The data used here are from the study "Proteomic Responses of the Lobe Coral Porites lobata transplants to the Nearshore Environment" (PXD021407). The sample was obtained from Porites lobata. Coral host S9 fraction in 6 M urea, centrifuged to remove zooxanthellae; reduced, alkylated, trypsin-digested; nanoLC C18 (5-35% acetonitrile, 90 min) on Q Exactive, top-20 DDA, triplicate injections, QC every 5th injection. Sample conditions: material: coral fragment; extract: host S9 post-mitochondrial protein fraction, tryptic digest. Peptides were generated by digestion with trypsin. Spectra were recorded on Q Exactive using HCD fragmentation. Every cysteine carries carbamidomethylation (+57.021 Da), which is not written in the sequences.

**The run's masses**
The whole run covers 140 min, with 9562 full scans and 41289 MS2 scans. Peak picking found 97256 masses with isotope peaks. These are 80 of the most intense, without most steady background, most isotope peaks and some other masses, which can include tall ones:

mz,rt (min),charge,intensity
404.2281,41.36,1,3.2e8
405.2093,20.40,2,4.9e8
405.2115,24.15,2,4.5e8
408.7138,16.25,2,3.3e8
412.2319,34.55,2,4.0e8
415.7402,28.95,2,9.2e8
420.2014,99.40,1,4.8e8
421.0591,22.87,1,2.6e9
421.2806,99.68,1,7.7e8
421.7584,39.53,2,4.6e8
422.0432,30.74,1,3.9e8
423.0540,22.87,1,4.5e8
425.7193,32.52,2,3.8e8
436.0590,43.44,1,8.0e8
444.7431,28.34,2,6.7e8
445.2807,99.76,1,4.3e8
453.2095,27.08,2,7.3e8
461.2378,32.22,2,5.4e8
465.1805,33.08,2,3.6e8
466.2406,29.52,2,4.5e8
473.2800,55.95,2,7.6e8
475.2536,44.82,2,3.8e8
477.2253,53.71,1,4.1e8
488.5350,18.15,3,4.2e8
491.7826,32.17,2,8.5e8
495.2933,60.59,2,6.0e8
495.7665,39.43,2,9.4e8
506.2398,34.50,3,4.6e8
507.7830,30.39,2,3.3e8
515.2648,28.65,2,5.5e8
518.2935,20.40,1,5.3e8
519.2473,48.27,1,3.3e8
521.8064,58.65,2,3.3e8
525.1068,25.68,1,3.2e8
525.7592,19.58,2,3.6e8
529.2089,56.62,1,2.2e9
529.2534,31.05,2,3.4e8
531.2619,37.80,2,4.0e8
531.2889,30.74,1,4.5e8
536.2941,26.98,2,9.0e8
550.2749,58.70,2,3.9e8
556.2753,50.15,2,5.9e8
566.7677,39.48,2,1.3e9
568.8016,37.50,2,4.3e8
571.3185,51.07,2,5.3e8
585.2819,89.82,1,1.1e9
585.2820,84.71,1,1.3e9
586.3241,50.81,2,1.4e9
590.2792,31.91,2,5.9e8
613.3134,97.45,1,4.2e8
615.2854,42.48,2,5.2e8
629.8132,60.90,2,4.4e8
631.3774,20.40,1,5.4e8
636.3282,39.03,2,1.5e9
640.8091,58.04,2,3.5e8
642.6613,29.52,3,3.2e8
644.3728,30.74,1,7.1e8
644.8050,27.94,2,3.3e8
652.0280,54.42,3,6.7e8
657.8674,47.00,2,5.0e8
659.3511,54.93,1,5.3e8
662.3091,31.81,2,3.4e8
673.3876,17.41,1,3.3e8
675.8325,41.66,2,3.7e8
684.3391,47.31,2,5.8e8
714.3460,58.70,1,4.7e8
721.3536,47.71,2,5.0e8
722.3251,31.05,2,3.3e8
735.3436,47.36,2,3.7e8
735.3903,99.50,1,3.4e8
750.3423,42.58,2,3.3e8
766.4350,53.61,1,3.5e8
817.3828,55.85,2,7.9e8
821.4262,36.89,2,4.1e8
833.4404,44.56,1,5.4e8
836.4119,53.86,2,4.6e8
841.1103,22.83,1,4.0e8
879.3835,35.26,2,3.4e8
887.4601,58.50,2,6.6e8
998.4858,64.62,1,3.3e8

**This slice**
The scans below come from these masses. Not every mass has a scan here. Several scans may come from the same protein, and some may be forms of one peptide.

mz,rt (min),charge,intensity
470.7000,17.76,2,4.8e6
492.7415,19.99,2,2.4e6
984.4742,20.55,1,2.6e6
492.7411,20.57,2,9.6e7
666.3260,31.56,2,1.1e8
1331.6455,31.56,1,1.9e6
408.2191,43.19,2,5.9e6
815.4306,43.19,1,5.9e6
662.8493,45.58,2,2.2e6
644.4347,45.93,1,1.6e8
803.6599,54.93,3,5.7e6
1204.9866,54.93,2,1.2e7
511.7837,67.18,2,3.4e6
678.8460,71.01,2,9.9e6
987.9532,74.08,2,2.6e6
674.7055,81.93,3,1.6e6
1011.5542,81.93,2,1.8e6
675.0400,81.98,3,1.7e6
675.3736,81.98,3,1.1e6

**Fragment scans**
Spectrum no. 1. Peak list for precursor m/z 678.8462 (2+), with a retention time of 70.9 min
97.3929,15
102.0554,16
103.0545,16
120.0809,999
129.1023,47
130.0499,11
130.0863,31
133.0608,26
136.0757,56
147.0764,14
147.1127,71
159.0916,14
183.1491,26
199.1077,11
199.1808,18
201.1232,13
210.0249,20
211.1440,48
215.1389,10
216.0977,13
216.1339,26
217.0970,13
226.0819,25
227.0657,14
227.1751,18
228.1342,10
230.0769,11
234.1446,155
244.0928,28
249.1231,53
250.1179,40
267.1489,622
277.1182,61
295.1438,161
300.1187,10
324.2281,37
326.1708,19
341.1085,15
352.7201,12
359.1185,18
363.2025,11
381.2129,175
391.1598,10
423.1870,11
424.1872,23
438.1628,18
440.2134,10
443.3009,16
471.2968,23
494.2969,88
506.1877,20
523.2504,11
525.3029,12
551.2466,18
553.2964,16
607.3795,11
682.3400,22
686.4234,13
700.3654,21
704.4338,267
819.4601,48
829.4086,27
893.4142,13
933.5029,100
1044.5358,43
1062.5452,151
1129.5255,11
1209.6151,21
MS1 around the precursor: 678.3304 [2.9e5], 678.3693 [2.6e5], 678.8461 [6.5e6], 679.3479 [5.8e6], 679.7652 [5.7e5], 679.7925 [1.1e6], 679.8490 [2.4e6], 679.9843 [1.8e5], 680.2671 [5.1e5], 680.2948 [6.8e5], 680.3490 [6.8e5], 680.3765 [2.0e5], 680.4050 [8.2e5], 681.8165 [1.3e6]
Plausible peptides:
1. FFENDPLLFSK	99%
From: Uncharacterized protein (PLOB_00000044, A0ABN8MNR8)
Matched peaks:
147.1127: y1+
234.1446: y2+
381.2129: y3+
494.2969: y4+
607.3795: y5+
704.4338: y6+
352.7201: y6++
819.4601: y7+
933.5029: y8+
1062.5452: y9+
1209.6151: y10+
295.1438: b2+
424.1872: b3+
129.1023: y1-H2O+
130.0863: y1-NH3+
216.1339: y2-H2O+
363.2025: y3-H2O+
686.4234: y6-H2O+
1044.5358: y9-H2O+
267.1489: a2+
183.1491: PL-CO internal
199.1808: LL-CO internal
211.1440: PL internal
216.0977: EN-CO internal
226.0819: EN-H2O internal
227.1751: LL internal
230.0769: ND internal
244.0928: EN internal
249.1231: FE-CO internal
277.1182: FE internal
324.2281: PLL internal
326.1708: DPL internal
341.1085: END-H2O internal
359.1185: END internal
391.1598: FEN internal
440.2134: NDPL internal
471.2968: PLLF internal
506.1877: FEND internal
102.0554: Imm-E
120.0809: Imm-F

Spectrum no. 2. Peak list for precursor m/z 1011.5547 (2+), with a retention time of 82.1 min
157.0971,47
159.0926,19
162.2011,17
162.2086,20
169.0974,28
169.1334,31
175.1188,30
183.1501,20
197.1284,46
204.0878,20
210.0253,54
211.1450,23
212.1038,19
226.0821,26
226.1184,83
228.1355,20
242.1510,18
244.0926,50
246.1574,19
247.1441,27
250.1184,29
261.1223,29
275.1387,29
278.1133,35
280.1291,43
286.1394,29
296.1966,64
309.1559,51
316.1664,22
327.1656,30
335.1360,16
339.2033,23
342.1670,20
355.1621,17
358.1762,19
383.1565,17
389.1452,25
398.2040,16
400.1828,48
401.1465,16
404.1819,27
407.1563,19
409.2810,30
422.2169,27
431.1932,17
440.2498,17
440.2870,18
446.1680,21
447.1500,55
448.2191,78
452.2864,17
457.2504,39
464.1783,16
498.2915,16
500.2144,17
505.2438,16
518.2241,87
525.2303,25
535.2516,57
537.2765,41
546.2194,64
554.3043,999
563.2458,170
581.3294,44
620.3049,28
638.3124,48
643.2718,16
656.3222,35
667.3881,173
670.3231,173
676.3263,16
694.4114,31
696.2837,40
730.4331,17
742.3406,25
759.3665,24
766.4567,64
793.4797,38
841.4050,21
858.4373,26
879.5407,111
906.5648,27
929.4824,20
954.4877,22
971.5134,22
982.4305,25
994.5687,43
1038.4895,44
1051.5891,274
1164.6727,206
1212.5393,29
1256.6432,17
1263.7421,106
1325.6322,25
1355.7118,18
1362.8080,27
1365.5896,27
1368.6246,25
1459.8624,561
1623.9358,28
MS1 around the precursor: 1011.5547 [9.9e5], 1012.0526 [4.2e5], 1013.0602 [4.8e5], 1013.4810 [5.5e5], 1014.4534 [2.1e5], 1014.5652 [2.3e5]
Plausible peptides:
1. GVENYPVVLGDLVLPPNAR	99%
From: Uncharacterized protein (PLOB_00000044, A0ABN8MNR8)
Matched peaks:
175.1188: y1+
246.1574: y2+
457.2504: y4+
554.3043: y5+
667.3881: y6+
766.4567: y7+
879.5407: y8+
994.5687: y9+
1051.5891: y10+
1164.6727: y11+
1263.7421: y12+
1362.8080: y13+
1459.8624: y14+
730.4331: y14++
157.0971: b2+
286.1394: b3+
400.1828: b4+
563.2458: b5+
759.3665: b7+
858.4373: b8+
971.5134: b9+
1256.6432: b12+
1355.7118: b13+
537.2765: y5-NH3+
383.1565: b4-NH3+
546.2194: b5-NH3+
643.2718: b6-NH3+
742.3406: b7-NH3+
841.4050: b8-NH3+
954.4877: b9-NH3+
535.2516: a5+
169.1334: PV-CO internal
183.1501: LP-CO internal
197.1284: PV internal
211.1450: LP internal
212.1038: PN internal
226.0821: EN-H2O internal
244.0926: EN internal
250.1184: NY-CO internal
261.1223: YP internal
278.1133: NY internal
296.1966: PVV internal
309.1559: PPN internal
389.1452: ENY-H2O internal
407.1563: ENY internal
409.2810: PVVL internal
581.3294: PVVLGD internal

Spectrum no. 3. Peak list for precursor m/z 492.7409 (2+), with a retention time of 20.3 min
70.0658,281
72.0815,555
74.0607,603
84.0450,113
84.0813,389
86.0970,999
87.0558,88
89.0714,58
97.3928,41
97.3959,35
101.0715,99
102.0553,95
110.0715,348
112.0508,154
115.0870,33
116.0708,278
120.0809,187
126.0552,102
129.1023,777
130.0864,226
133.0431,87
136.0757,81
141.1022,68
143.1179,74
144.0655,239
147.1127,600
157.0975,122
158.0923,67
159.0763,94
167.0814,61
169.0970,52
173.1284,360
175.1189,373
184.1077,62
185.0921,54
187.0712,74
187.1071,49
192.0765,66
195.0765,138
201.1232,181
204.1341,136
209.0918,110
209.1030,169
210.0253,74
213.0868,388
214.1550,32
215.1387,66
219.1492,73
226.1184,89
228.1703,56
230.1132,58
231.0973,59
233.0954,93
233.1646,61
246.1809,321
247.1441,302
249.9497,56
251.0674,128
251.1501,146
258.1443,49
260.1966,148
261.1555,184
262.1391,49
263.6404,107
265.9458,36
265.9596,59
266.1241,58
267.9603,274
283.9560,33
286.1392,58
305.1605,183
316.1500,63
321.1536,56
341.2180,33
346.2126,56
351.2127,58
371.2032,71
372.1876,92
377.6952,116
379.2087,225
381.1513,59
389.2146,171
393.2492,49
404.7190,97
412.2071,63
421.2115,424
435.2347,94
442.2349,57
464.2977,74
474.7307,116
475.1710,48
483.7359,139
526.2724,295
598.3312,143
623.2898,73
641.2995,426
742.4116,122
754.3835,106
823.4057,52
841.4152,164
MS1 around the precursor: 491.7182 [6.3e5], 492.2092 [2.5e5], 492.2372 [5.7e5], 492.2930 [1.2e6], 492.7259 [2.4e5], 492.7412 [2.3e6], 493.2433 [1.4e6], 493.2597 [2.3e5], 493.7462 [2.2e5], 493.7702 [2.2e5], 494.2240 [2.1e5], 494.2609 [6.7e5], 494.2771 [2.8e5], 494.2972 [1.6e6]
Plausible peptides:
1. [Acetyl]-TSLDHQGGK	99%
From: EF-hand domain-containing protein (PLOB_00001529, A0ABN8Q2R1)
Matched peaks:
147.1127: y1+
204.1341: y2+
261.1555: y3+
389.2146: y4+
526.2724: y5+
263.6404: y5++
641.2995: y6+
321.1536: y6++
754.3835: y7+
377.6952: y7++
841.4152: y8+
421.2115: y8++
144.0655: b1+
231.0973: b2+
129.1023: y1-H2O+
130.0864: y1-NH3+
187.1071: y2-NH3+
371.2032: y4-H2O+
372.1876: y4-NH3+
623.2898: y6-H2O+
823.4057: y8-H2O+
412.2071: y8-H2O++
213.0868: b2-H2O+
116.0708: a1+
483.7359: prec-H2O++
316.1500: SLD internal
381.1513: DHQ internal
74.0607: Imm-T
84.0450: Imm-Q-NH3
84.0813: Imm-K-NH3
86.0970: Imm-L/I
101.0715: Imm-Q
110.0715: Imm-H

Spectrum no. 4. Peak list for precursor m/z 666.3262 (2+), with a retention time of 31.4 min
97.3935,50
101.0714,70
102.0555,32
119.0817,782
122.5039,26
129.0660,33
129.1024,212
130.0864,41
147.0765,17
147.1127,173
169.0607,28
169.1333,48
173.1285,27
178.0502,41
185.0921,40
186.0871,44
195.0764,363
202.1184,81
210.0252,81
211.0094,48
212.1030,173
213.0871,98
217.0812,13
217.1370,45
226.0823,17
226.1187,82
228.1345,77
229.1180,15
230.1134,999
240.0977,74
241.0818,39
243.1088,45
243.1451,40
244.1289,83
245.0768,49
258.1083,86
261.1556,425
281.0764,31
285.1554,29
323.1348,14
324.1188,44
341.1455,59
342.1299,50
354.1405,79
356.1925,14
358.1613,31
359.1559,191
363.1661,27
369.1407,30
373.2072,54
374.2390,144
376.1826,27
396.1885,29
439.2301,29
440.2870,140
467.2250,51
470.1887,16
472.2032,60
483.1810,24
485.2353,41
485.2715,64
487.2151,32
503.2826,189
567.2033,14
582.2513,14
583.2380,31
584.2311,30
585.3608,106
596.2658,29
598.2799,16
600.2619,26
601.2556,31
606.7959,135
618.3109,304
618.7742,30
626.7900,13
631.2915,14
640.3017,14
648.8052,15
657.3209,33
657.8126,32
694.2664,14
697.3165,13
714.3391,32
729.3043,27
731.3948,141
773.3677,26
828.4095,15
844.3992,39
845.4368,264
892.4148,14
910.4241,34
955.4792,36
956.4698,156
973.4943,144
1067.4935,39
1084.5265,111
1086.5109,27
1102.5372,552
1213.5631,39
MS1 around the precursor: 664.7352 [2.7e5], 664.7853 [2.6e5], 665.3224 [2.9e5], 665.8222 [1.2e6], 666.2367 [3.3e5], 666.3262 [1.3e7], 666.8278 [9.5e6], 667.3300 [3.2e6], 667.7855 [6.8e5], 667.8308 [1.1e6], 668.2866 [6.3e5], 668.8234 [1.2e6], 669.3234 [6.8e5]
Plausible peptides:
1. TQEQNLDEINK	99%
From: EF-hand domain-containing protein (PLOB_00001529, A0ABN8Q2R1)
Matched peaks:
147.1127: y1+
261.1556: y2+
374.2390: y3+
503.2826: y4+
618.3109: y5+
731.3948: y6+
845.4368: y7+
973.4943: y8+
1102.5372: y9+
230.1134: b2+
359.1559: b3+
487.2151: b4+
601.2556: b5+
714.3391: b6+
129.1024: y1-H2O+
130.0864: y1-NH3+
243.1451: y2-H2O+
244.1289: y2-NH3+
485.2715: y4-H2O+
828.4095: y7-NH3+
955.4792: y8-H2O+
956.4698: y8-NH3+
1084.5265: y9-H2O+
1213.5631: y10-NH3+
606.7959: y10-H2O++
212.1030: b2-H2O+
213.0871: b2-NH3+
341.1455: b3-H2O+
342.1299: b3-NH3+
470.1887: b4-NH3+
584.2311: b5-NH3+
697.3165: b6-NH3+
202.1184: a2+
657.3209: prec-H2O++
657.8126: prec-NH3++
217.0812: DE-CO internal
228.1345: NL internal
229.1180: LD internal
240.0977: QE-H2O internal
243.1088: QN internal
245.0768: DE internal
258.1083: QE internal
356.1925: QNL internal
358.1613: LDE internal
472.2032: NLDE internal
485.2353: EQNL internal
101.0714: Imm-Q
102.0555: Imm-E

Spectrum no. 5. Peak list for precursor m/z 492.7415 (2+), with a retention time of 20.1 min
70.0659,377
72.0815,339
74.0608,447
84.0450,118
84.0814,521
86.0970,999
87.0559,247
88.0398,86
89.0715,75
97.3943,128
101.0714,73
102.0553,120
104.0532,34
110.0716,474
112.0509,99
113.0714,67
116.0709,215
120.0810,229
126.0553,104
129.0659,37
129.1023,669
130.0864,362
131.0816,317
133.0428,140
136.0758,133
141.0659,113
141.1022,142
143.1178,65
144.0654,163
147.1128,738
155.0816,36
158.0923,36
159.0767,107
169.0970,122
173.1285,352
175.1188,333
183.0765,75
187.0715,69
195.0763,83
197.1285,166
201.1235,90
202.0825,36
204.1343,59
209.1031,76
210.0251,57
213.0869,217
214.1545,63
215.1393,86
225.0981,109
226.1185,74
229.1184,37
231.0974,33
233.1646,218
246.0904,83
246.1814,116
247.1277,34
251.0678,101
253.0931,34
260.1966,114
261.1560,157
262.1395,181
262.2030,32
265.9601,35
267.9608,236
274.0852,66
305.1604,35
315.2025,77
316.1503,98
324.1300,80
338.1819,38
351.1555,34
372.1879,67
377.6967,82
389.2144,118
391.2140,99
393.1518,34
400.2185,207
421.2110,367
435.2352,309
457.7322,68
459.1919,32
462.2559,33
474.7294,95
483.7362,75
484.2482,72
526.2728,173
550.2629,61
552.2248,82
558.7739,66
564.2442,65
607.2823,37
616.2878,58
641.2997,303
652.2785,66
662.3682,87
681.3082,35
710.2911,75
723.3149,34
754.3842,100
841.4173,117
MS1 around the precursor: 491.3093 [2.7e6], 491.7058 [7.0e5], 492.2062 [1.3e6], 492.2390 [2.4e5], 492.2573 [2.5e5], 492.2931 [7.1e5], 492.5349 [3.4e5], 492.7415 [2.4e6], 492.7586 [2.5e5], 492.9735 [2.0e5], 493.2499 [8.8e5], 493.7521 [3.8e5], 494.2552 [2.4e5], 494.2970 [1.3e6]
The same precursor as scan 3 and at about the same time. The peaks in common include scan 3's y3+, y4+, y5+, y6+, y7+, y7++, y8+ and y8++.
Plausible peptides:
1. [Acetyl]-TSLDHQGGK	99%
From: EF-hand domain-containing protein (PLOB_00001529, A0ABN8Q2R1)
Matched peaks:
147.1128: y1+
204.1343: y2+
261.1560: y3+
389.2144: y4+
526.2728: y5+
641.2997: y6+
754.3842: y7+
377.6967: y7++
841.4173: y8+
421.2110: y8++
144.0654: b1+
231.0974: b2+
129.1023: y1-H2O+
130.0864: y1-NH3+
372.1879: y4-NH3+
213.0869: b2-H2O+
116.0709: a1+
483.7362: prec-H2O++
316.1503: SLD internal
74.0608: Imm-T
84.0450: Imm-Q-NH3
84.0814: Imm-K-NH3
86.0970: Imm-L/I
88.0398: Imm-D
101.0714: Imm-Q
110.0716: Imm-H

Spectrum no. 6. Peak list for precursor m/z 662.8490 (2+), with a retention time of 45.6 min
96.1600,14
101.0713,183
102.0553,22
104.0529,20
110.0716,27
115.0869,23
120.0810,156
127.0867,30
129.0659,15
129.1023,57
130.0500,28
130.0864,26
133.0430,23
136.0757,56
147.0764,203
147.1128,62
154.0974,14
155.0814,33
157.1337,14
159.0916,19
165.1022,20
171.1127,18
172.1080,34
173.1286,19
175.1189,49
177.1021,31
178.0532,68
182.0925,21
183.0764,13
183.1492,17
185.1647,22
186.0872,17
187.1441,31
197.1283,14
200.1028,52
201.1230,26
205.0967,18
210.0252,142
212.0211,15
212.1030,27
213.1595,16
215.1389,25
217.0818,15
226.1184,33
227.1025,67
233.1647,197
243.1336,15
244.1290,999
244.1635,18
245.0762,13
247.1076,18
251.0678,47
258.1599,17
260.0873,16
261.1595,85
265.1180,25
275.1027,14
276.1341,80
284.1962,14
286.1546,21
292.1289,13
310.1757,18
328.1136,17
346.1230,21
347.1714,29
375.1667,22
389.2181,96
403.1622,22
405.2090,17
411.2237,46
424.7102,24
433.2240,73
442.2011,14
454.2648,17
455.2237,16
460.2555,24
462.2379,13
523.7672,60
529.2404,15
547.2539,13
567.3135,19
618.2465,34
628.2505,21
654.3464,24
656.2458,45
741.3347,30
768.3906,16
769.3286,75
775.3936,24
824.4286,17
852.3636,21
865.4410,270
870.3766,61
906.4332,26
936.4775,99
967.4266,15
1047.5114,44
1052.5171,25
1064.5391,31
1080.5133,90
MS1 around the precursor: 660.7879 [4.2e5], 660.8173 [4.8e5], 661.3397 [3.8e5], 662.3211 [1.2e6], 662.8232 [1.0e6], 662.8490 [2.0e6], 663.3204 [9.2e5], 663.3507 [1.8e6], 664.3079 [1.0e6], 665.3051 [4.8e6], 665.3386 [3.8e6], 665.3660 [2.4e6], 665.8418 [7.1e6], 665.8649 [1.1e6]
Plausible peptides:
1. LFQAPNSGVTYK	99%
From: Uncharacterized protein (PLOB_00000044, A0ABN8MNR8)
Matched peaks:
147.1128: y1+
310.1757: y2+
411.2237: y3+
567.3135: y5+
654.3464: y6+
768.3906: y7+
865.4410: y8+
433.2240: y8++
936.4775: y9+
1064.5391: y10+
261.1595: b2+
389.2181: b3+
460.2555: b4+
129.1023: y1-H2O+
130.0864: y1-NH3+
424.7102: y8-NH3++
1047.5114: y10-NH3+
523.7672: y10-H2O++
233.1647: a2+
226.1184: SGV-H2O internal
244.1290: SGV internal
347.1714: FQA internal
455.2237: PNSGV internal
101.0713: Imm-Q
120.0810: Imm-F
136.0757: Imm-Y

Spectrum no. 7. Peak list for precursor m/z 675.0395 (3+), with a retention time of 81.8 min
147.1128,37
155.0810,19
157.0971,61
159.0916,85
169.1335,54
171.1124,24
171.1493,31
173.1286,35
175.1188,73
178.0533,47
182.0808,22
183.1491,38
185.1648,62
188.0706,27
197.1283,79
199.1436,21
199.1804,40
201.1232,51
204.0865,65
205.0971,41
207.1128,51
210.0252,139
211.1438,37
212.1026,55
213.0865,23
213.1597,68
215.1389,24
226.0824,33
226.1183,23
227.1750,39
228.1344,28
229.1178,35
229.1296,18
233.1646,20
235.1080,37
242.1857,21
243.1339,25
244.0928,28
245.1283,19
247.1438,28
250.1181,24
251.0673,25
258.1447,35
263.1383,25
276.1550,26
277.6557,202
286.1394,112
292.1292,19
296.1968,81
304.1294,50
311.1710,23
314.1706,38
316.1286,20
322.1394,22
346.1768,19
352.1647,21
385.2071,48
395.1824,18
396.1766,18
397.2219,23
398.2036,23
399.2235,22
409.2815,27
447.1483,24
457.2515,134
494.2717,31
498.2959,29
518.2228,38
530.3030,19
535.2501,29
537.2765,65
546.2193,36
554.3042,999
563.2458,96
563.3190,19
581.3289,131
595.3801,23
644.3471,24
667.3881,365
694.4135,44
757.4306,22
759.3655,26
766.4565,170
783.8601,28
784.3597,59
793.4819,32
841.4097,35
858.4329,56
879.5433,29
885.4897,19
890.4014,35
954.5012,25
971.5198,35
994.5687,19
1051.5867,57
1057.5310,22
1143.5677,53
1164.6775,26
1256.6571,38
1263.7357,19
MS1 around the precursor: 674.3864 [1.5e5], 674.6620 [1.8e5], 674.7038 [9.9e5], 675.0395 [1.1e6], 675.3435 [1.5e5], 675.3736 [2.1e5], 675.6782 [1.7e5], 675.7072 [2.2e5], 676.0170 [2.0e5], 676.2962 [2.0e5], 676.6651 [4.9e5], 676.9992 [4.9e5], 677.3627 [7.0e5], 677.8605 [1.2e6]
Plausible peptides:
1. GVENYPVVLGDLVLPPNAR selected as M+1	99%
From: Uncharacterized protein (PLOB_00000044, A0ABN8MNR8)
Matched peaks:
175.1188: y1+
457.2515: y4+
229.1296: y4++
554.3042: y5+
277.6557: y5++
667.3881: y6+
766.4565: y7+
879.5433: y8+
994.5687: y9+
1051.5867: y10+
1164.6775: y11+
1263.7357: y12+
157.0971: b2+
286.1394: b3+
563.2458: b5+
759.3655: b7+
858.4329: b8+
971.5198: b9+
1143.5677: b11+
1256.6571: b12+
537.2765: y5-NH3+
546.2193: b5-NH3+
841.4097: b8-NH3+
954.5012: b9-NH3+
258.1447: a3+
535.2501: a5+
169.1335: PV-CO internal
171.1124: LG internal
171.1493: VV-CO internal
183.1491: LP-CO internal
185.1648: VL-CO internal
197.1283: PV internal
199.1436: VV internal
201.1232: VE-CO internal
211.1438: LP internal
212.1026: PN internal
213.1597: VL internal
226.0824: EN-H2O internal
229.1178: VE internal
244.0928: EN internal
296.1968: PVV internal
385.2071: VLGD internal
399.2235: LGDL internal
409.2815: PVVL internal
581.3289: PVVLGD internal

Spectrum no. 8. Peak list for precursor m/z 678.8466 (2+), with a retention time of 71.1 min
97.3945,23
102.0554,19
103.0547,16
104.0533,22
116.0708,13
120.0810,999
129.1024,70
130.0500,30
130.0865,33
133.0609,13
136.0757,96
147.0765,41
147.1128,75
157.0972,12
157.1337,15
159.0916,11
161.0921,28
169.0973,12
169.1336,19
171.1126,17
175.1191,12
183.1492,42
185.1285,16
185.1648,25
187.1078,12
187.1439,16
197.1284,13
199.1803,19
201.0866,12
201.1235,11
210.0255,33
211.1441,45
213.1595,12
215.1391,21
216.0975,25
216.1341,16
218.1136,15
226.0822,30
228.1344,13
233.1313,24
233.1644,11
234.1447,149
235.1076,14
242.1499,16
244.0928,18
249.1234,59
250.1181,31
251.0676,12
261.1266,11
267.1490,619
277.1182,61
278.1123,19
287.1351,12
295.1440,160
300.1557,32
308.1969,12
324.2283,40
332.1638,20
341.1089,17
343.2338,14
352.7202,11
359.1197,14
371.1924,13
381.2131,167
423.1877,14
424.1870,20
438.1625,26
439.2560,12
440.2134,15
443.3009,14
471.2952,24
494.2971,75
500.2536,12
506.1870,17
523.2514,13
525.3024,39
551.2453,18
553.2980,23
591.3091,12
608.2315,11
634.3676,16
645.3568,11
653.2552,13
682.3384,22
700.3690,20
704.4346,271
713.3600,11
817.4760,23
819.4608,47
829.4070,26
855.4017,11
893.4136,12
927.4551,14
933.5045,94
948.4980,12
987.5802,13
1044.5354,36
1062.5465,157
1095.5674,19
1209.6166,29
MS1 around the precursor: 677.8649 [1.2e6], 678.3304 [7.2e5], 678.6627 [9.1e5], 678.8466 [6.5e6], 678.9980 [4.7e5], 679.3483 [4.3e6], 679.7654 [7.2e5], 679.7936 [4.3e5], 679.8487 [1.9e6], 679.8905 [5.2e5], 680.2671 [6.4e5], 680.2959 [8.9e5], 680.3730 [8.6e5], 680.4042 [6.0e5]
The same precursor as scan 1 and at about the same time. The peaks in common include that scan's y3+, y4+, y6+, y6++, y7+, y8+, y9+ and y10+.
Plausible peptides:
1. FFENDPLLFSK	99%
From: Uncharacterized protein (PLOB_00000044, A0ABN8MNR8)
Matched peaks:
147.1128: y1+
234.1447: y2+
381.2131: y3+
494.2971: y4+
704.4346: y6+
352.7202: y6++
819.4608: y7+
933.5045: y8+
1062.5465: y9+
1209.6166: y10+
295.1440: b2+
424.1870: b3+
653.2552: b5+
129.1024: y1-H2O+
130.0865: y1-NH3+
216.1341: y2-H2O+
1044.5354: y9-H2O+
267.1490: a2+
183.1492: PL-CO internal
211.1441: PL internal
216.0975: EN-CO internal
226.0822: EN-H2O internal
235.1076: FS internal
244.0928: EN internal
249.1234: FE-CO internal
277.1182: FE internal
324.2283: PLL internal
341.1089: END-H2O internal
359.1197: END internal
439.2560: DPLL internal
440.2134: NDPL internal
471.2952: PLLF internal
506.1870: FEND internal
102.0554: Imm-E
120.0810: Imm-F

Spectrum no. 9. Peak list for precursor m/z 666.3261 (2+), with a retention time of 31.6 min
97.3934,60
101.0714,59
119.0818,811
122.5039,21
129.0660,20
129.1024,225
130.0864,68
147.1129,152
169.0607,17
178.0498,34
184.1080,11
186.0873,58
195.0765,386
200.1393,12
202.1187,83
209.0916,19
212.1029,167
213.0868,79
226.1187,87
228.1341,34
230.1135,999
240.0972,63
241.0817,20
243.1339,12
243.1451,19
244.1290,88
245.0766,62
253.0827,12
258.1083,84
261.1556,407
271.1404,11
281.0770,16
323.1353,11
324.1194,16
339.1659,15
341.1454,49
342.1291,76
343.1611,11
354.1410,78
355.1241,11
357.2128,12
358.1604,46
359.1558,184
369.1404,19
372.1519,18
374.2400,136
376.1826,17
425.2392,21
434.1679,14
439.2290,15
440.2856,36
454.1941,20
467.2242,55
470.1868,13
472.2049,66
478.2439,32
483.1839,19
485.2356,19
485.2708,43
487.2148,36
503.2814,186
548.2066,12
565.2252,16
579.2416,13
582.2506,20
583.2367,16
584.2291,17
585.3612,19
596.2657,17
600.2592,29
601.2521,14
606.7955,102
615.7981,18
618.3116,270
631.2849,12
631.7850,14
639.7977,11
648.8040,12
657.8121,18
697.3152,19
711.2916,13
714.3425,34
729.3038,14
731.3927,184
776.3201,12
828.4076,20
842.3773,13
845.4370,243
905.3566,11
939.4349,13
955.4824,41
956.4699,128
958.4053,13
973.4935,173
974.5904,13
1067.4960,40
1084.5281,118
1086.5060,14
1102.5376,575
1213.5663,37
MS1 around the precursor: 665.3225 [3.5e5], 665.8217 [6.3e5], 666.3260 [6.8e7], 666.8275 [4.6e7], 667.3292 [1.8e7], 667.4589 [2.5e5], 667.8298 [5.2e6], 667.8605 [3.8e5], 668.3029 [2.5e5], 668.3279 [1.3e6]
Same precursor as scan 4 and at about the same time. Recurring here: that scan's y2+, y3+, y4+, y5+, y6+, y7+, y8+ and y9+.
Plausible peptides:
1. TQEQNLDEINK	99%
From: EF-hand domain-containing protein (PLOB_00001529, A0ABN8Q2R1)
Matched peaks:
147.1129: y1+
261.1556: y2+
374.2400: y3+
503.2814: y4+
618.3116: y5+
731.3927: y6+
845.4370: y7+
973.4935: y8+
1102.5376: y9+
615.7981: y10++
230.1135: b2+
359.1558: b3+
487.2148: b4+
601.2521: b5+
714.3425: b6+
958.4053: b8+
129.1024: y1-H2O+
130.0864: y1-NH3+
243.1451: y2-H2O+
244.1290: y2-NH3+
357.2128: y3-NH3+
485.2708: y4-H2O+
828.4076: y7-NH3+
955.4824: y8-H2O+
956.4699: y8-NH3+
478.2439: y8-H2O++
1084.5281: y9-H2O+
1213.5663: y10-NH3+
606.7955: y10-H2O++
212.1029: b2-H2O+
213.0868: b2-NH3+
341.1454: b3-H2O+
342.1291: b3-NH3+
470.1868: b4-NH3+
584.2291: b5-NH3+
697.3152: b6-NH3+
202.1187: a2+
657.8121: prec-NH3++
200.1393: NL-CO internal
228.1341: NL internal
240.0972: QE-H2O internal
243.1339: EI internal
245.0766: DE internal
258.1083: QE internal
343.1611: NLD internal
354.1410: EQN-H2O internal
358.1604: LDE internal
372.1519: EQN internal
472.2049: NLDE internal
485.2356: EQNL internal
101.0714: Imm-Q

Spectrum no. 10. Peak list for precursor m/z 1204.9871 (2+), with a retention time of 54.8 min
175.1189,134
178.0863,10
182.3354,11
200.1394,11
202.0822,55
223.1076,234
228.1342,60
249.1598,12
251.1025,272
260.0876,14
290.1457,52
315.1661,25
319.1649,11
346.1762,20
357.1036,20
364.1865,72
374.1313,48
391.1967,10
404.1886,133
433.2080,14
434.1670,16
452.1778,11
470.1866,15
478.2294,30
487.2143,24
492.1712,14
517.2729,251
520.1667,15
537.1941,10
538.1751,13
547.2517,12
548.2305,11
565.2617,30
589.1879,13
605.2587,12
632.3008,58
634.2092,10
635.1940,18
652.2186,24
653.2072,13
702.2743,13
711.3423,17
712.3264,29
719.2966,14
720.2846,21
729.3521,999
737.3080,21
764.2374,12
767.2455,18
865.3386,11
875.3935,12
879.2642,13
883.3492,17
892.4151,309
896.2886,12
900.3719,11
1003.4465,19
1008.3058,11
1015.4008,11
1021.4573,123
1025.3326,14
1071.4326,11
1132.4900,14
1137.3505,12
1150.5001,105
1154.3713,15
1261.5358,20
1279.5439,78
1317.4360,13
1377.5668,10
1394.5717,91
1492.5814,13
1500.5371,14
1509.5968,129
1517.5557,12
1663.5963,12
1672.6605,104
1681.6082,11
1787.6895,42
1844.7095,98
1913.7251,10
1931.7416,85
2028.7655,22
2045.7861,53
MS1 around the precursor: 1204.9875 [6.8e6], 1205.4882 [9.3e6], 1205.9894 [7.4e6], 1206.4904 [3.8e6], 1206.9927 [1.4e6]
Plausible peptides:
1. SYINSGDYDDEEEYPDLNDR	99%
From: EF-hand domain-containing protein (PLOB_00001529, A0ABN8Q2R1)
Matched peaks:
175.1189: y1+
290.1457: y2+
404.1886: y3+
517.2729: y4+
632.3008: y5+
729.3521: y6+
892.4151: y7+
1021.4573: y8+
1150.5001: y9+
1279.5439: y10+
1394.5717: y11+
1509.5968: y12+
1672.6605: y13+
1787.6895: y14+
1844.7095: y15+
1931.7416: y16+
2045.7861: y17+
251.1025: b2+
364.1865: b3+
478.2294: b4+
565.2617: b5+
737.3080: b7+
900.3719: b8+
1015.4008: b9+
1517.5557: b13+
711.3423: y6-H2O+
712.3264: y6-NH3+
875.3935: y7-NH3+
1003.4465: y8-H2O+
1132.4900: y9-H2O+
1261.5358: y10-H2O+
1492.5814: y12-NH3+
1913.7251: y16-H2O+
2028.7655: y17-NH3+
1071.4326: y18-NH3++
346.1762: b3-H2O+
547.2517: b5-H2O+
548.2305: b5-NH3+
605.2587: b6-NH3+
719.2966: b7-H2O+
720.2846: b7-NH3+
883.3492: b8-NH3+
1500.5371: b13-NH3+
1663.5963: b14-NH3+
223.1076: a2+
200.1394: IN-CO internal
202.0822: NS internal
228.1342: IN internal
260.0876: SGD internal
315.1661: INS internal
374.1313: NSGD internal
391.1967: YIN internal

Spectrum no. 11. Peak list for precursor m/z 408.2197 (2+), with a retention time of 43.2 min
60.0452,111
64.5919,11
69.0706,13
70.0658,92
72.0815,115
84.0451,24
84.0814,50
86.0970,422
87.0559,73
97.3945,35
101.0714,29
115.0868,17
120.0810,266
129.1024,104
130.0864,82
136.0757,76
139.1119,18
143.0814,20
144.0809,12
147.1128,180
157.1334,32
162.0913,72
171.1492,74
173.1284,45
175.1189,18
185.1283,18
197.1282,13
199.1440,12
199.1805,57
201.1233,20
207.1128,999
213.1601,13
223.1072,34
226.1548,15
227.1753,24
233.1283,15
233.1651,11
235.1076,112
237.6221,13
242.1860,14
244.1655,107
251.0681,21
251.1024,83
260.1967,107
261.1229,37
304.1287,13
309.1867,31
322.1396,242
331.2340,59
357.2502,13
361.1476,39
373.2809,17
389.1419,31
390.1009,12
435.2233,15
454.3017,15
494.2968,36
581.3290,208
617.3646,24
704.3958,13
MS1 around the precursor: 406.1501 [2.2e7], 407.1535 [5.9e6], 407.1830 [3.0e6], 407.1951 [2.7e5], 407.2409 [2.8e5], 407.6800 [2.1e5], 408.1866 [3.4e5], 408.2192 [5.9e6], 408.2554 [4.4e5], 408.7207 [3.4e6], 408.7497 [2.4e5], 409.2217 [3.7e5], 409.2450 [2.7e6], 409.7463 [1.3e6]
Plausible peptides:
1. SFSYAIK	99%
From: Uncharacterized protein (PLOB_00000044, A0ABN8MNR8)
Matched peaks:
147.1128: y1+
260.1967: y2+
331.2340: y3+
494.2968: y4+
581.3290: y5+
235.1076: b2+
322.1396: b3+
129.1024: y1-H2O+
130.0864: y1-NH3+
242.1860: y2-H2O+
304.1287: b3-H2O+
60.0452: a1+
207.1128: a2+
157.1334: AI-CO internal
185.1283: AI internal
223.1072: SY-CO internal
251.1024: SY internal
435.2233: SYAI internal
84.0814: Imm-K-NH3
86.0970: Imm-L/I
120.0810: Imm-F
136.0757: Imm-Y

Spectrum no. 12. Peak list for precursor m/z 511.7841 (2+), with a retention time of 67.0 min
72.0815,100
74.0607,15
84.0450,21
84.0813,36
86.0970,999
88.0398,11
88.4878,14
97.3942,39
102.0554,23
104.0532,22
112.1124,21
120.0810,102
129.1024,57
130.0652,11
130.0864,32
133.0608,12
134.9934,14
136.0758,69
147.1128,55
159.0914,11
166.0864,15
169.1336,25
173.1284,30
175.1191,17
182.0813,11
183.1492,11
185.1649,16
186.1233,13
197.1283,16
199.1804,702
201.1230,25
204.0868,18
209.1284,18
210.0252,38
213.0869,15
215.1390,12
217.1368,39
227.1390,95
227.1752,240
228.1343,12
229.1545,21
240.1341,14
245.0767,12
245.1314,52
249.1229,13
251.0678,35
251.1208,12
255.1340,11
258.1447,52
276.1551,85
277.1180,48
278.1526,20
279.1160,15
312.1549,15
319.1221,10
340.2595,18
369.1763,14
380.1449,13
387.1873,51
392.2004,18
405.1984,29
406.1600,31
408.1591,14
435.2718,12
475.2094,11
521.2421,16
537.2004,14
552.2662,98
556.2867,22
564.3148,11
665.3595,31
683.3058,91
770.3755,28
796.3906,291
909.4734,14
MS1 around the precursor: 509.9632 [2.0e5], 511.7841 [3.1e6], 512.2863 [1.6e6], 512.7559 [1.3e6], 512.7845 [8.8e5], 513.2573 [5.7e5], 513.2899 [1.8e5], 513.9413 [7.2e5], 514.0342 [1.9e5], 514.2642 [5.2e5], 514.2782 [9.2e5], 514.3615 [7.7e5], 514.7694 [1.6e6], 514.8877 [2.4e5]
Plausible peptides:
1. LILMFEEK	99%
From: EF-hand domain-containing protein (PLOB_00001529, A0ABN8Q2R1)
Matched peaks:
147.1128: y1+
276.1551: y2+
405.1984: y3+
552.2662: y4+
683.3058: y5+
796.3906: y6+
909.4734: y7+
227.1752: b2+
340.2595: b3+
129.1024: y1-H2O+
130.0864: y1-NH3+
258.1447: y2-H2O+
387.1873: y3-H2O+
199.1804: a2+
217.1368: LM-CO internal
245.1314: LM internal
249.1229: FE-CO internal
251.1208: MF-CO internal
277.1180: FE internal
279.1160: MF internal
392.2004: LMF internal
406.1600: FEE internal
408.1591: MFE internal
521.2421: LMFE internal
537.2004: MFEE internal
84.0450: Imm-E-H2O
84.0813: Imm-K-NH3
86.0970: Imm-L/I
102.0554: Imm-E
104.0532: Imm-M
120.0810: Imm-F

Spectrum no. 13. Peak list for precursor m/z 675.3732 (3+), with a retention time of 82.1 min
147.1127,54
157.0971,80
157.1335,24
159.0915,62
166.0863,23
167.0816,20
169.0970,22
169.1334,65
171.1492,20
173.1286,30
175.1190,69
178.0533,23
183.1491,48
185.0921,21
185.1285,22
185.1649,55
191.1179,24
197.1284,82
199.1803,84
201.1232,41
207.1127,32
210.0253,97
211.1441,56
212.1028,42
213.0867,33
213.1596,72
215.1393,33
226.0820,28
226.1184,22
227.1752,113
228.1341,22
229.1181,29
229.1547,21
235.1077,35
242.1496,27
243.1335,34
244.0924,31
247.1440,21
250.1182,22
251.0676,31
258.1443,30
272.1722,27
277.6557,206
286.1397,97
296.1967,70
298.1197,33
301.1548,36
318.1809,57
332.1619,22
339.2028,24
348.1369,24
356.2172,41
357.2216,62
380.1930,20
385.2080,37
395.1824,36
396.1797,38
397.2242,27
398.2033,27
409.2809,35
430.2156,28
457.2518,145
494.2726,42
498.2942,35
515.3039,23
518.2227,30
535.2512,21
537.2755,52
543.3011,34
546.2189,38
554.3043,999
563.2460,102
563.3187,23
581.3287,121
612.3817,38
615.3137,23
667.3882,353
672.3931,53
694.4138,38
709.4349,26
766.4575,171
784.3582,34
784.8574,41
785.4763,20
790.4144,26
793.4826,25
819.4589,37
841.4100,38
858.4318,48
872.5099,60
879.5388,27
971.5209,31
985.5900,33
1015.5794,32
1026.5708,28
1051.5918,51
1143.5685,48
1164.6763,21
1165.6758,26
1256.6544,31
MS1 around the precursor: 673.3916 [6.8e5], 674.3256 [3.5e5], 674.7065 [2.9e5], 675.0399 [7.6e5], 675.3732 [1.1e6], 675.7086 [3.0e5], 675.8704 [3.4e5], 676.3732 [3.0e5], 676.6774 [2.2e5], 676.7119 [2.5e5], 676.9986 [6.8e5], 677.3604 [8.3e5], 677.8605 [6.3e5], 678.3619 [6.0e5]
Plausible peptides:
1. GVENYPVVLGDLVLPPNAR selected as M+2	99%
From: Uncharacterized protein (PLOB_00000044, A0ABN8MNR8)
Matched peaks:
175.1190: y1+
457.2518: y4+
554.3043: y5+
277.6557: y5++
667.3882: y6+
766.4575: y7+
879.5388: y8+
1051.5918: y10+
1164.6763: y11+
157.0971: b2+
286.1397: b3+
563.2460: b5+
858.4318: b8+
971.5209: b9+
1143.5685: b11+
1256.6544: b12+
537.2755: y5-NH3+
546.2189: b5-NH3+
841.4100: b8-NH3+
258.1443: a3+
535.2512: a5+
169.1334: PV-CO internal
183.1491: LP-CO internal
185.1649: VL-CO internal
197.1284: PV internal
201.1232: VE-CO internal
211.1441: LP internal
212.1028: PN internal
213.1596: VL internal
226.0820: EN-H2O internal
229.1181: VE internal
244.0924: EN internal
296.1967: PVV internal
380.1930: PPNA internal
385.2080: VLGD internal
409.2809: PVVL internal
581.3287: PVVLGD internal
1165.6758: y11+ isotope

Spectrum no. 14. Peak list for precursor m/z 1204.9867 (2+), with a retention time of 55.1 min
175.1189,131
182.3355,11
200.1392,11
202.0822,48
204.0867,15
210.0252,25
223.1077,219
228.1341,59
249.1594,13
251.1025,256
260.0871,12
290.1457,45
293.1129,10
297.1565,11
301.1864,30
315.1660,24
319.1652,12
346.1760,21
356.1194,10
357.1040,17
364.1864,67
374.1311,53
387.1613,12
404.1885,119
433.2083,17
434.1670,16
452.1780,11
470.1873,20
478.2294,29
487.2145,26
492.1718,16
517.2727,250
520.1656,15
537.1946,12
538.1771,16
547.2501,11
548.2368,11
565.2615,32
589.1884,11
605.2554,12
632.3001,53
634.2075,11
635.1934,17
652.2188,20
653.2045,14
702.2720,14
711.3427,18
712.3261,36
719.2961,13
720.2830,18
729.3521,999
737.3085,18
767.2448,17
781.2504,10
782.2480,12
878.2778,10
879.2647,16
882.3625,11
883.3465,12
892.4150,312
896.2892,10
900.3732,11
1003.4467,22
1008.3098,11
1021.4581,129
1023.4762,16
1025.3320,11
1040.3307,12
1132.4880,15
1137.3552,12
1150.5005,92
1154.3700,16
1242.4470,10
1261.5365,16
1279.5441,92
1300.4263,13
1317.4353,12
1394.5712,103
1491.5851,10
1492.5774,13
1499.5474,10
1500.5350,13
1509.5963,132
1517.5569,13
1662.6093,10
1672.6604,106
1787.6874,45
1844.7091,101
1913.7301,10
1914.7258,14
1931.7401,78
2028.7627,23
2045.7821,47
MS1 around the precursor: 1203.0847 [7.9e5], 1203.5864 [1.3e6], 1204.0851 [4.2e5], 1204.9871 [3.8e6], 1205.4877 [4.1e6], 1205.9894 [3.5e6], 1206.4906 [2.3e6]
Same precursor as scan 10 and at about the same time. Recurring here: scan 10's y10+, y11+, y12+, y13+, y14+, y15+, y16+ and y17+.
Plausible peptides:
1. SYINSGDYDDEEEYPDLNDR	99%
From: EF-hand domain-containing protein (PLOB_00001529, A0ABN8Q2R1)
Matched peaks:
175.1189: y1+
290.1457: y2+
404.1885: y3+
517.2727: y4+
632.3001: y5+
729.3521: y6+
892.4150: y7+
1021.4581: y8+
1150.5005: y9+
1279.5441: y10+
1394.5712: y11+
1509.5963: y12+
1672.6604: y13+
1787.6874: y14+
1844.7091: y15+
1931.7401: y16+
2045.7821: y17+
251.1025: b2+
364.1864: b3+
478.2294: b4+
565.2615: b5+
737.3085: b7+
900.3732: b8+
1517.5569: b13+
387.1613: y3-NH3+
711.3427: y6-H2O+
712.3261: y6-NH3+
1003.4467: y8-H2O+
1132.4880: y9-H2O+
1261.5365: y10-H2O+
1491.5851: y12-H2O+
1492.5774: y12-NH3+
1913.7301: y16-H2O+
1914.7258: y16-NH3+
2028.7627: y17-NH3+
346.1760: b3-H2O+
547.2501: b5-H2O+
548.2368: b5-NH3+
605.2554: b6-NH3+
719.2961: b7-H2O+
720.2830: b7-NH3+
882.3625: b8-H2O+
883.3465: b8-NH3+
1242.4470: b11-NH3+
1499.5474: b13-H2O+
1500.5350: b13-NH3+
1662.6093: b14-H2O+
223.1077: a2+
200.1392: IN-CO internal
202.0822: NS internal
228.1341: IN internal
260.0871: SGD internal
293.1129: EY internal
297.1565: INS-H2O internal
315.1660: INS internal
374.1311: NSGD internal

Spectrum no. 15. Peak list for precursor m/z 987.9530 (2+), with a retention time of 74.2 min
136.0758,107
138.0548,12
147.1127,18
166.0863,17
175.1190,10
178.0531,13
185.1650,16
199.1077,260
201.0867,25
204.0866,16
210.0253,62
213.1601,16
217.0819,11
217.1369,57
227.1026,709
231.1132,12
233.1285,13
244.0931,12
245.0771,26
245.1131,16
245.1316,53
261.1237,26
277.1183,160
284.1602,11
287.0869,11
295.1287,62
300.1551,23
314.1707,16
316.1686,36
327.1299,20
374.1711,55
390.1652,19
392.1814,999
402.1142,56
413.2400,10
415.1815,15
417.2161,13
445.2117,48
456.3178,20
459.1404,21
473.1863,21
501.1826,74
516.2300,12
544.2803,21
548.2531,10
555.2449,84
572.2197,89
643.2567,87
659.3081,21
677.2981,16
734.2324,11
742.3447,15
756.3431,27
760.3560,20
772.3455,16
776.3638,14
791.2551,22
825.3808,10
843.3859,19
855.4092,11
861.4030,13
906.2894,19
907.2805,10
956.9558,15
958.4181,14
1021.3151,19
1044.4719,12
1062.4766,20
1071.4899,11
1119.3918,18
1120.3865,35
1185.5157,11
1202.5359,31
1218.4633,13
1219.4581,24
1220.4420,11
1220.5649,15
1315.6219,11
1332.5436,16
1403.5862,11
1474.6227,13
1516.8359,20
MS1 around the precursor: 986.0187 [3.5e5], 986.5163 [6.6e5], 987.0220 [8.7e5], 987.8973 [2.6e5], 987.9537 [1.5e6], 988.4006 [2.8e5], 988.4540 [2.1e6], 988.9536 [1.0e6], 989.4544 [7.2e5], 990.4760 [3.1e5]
Plausible peptides:
1. MIAEVDTTNSGTISYPEF	99%
From: EF-hand domain-containing protein (PLOB_00001529, A0ABN8Q2R1)
Matched peaks:
166.0863: y1+
295.1287: y2+
392.1814: y3+
555.2449: y4+
245.1316: b2+
316.1686: b3+
445.2117: b4+
544.2803: b5+
659.3081: b6+
760.3560: b7+
861.4030: b8+
1062.4766: b10+
277.1183: y2-H2O+
374.1711: y3-H2O+
742.3447: b7-H2O+
843.3859: b8-H2O+
958.4181: b9-NH3+
1044.4719: b10-H2O+
1202.5359: b12-H2O+
1315.6219: b13-H2O+
217.1369: a2+
417.2161: a4+
199.1077: PE-CO internal
201.0867: AE internal
217.0819: DT internal
227.1026: PE internal
233.1285: YP-CO internal
261.1237: YP internal
300.1551: AEV internal
314.1707: IAE internal
390.1652: YPE internal
413.2400: IAEV internal
415.1815: AEVD internal
136.0758: Imm-Y

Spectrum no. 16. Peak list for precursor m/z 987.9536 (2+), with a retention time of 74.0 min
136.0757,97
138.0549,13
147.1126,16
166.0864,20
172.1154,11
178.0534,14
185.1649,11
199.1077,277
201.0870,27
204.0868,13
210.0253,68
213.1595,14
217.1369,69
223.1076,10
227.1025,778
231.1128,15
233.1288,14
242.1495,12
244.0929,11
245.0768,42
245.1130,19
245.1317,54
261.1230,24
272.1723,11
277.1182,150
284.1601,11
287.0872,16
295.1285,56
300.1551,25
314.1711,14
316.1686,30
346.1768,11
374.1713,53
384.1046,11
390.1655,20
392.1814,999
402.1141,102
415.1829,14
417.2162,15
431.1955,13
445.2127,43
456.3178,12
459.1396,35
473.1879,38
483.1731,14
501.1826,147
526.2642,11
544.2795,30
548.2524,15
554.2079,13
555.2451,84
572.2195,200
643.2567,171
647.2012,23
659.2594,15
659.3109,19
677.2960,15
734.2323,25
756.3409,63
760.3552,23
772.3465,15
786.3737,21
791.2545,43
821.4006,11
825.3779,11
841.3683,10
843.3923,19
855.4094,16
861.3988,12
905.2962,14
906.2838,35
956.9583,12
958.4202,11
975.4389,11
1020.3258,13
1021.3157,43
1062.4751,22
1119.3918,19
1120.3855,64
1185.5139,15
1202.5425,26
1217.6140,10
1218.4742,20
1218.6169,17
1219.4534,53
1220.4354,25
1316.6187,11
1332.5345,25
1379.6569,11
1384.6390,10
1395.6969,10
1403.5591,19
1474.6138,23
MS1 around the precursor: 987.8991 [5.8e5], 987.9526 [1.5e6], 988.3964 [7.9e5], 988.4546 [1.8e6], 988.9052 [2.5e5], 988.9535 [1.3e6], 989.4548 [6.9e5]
The same precursor as scan 15 and at about the same time. The peaks in common include that scan's b6+, b7+, b8+, b10+, y1+, y2+, y3+ and y4+.
Plausible peptides:
1. MIAEVDTTNSGTISYPEF	99%
From: EF-hand domain-containing protein (PLOB_00001529, A0ABN8Q2R1)
Matched peaks:
166.0864: y1+
295.1285: y2+
392.1814: y3+
555.2451: y4+
245.1317: b2+
316.1686: b3+
445.2127: b4+
544.2795: b5+
659.3109: b6+
760.3552: b7+
861.3988: b8+
975.4389: b9+
1062.4751: b10+
277.1182: y2-H2O+
374.1713: y3-H2O+
526.2642: b5-H2O+
843.3923: b8-H2O+
958.4202: b9-NH3+
1202.5425: b12-H2O+
217.1369: a2+
417.2162: a4+
300.1551: AEV internal
314.1711: IAE internal
390.1655: YPE internal
415.1829: AEVD internal
136.0757: Imm-Y

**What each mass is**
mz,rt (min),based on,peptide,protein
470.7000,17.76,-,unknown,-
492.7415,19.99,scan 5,[Acetyl]-TSLDHQGGK,EF-hand domain-containing protein (A0ABN8Q2R1)
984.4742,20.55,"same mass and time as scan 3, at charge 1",[Acetyl]-TSLDHQGGK,EF-hand domain-containing protein (A0ABN8Q2R1)
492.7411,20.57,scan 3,[Acetyl]-TSLDHQGGK,EF-hand domain-containing protein (A0ABN8Q2R1)
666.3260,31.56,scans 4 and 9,TQEQNLDEINK,EF-hand domain-containing protein (A0ABN8Q2R1)
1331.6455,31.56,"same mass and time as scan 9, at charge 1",TQEQNLDEINK,EF-hand domain-containing protein (A0ABN8Q2R1)
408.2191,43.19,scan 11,SFSYAIK,Uncharacterized protein (A0ABN8MNR8)
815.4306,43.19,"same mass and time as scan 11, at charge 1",SFSYAIK,Uncharacterized protein (A0ABN8MNR8)
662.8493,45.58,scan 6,LFQAPNSGVTYK,Uncharacterized protein (A0ABN8MNR8)
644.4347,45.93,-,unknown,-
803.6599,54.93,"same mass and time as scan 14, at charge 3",SYINSGDYDDEEEYPDLNDR,EF-hand domain-containing protein (A0ABN8Q2R1)
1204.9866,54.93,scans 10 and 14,SYINSGDYDDEEEYPDLNDR,EF-hand domain-containing protein (A0ABN8Q2R1)
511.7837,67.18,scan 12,LILMFEEK,EF-hand domain-containing protein (A0ABN8Q2R1)
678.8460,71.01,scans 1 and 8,FFENDPLLFSK,Uncharacterized protein (A0ABN8MNR8)
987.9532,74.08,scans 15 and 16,MIAEVDTTNSGTISYPEF,EF-hand domain-containing protein (A0ABN8Q2R1)
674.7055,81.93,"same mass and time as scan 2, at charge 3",GVENYPVVLGDLVLPPNAR,Uncharacterized protein (A0ABN8MNR8)
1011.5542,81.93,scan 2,GVENYPVVLGDLVLPPNAR,Uncharacterized protein (A0ABN8MNR8)
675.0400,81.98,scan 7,GVENYPVVLGDLVLPPNAR selected as M+1,Uncharacterized protein (A0ABN8MNR8)
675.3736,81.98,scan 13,GVENYPVVLGDLVLPPNAR selected as M+2,Uncharacterized protein (A0ABN8MNR8)

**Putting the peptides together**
- Scans 1, 2, 6, 7, 8, 11 and 13: 4 peptides of Uncharacterized protein (PLOB_00000044, A0ABN8MNR8). These scans cover residues 28-34, 152-170, 255-266 and 276-286 of its 387 residues.
- Scans 3, 4, 5, 9, 10, 12, 14, 15 and 16: 5 peptides of EF-hand domain-containing protein (PLOB_00001529, A0ABN8Q2R1). These scans cover residues 2-10, 18-48, 91-108 and 122-129 of its 149 residues.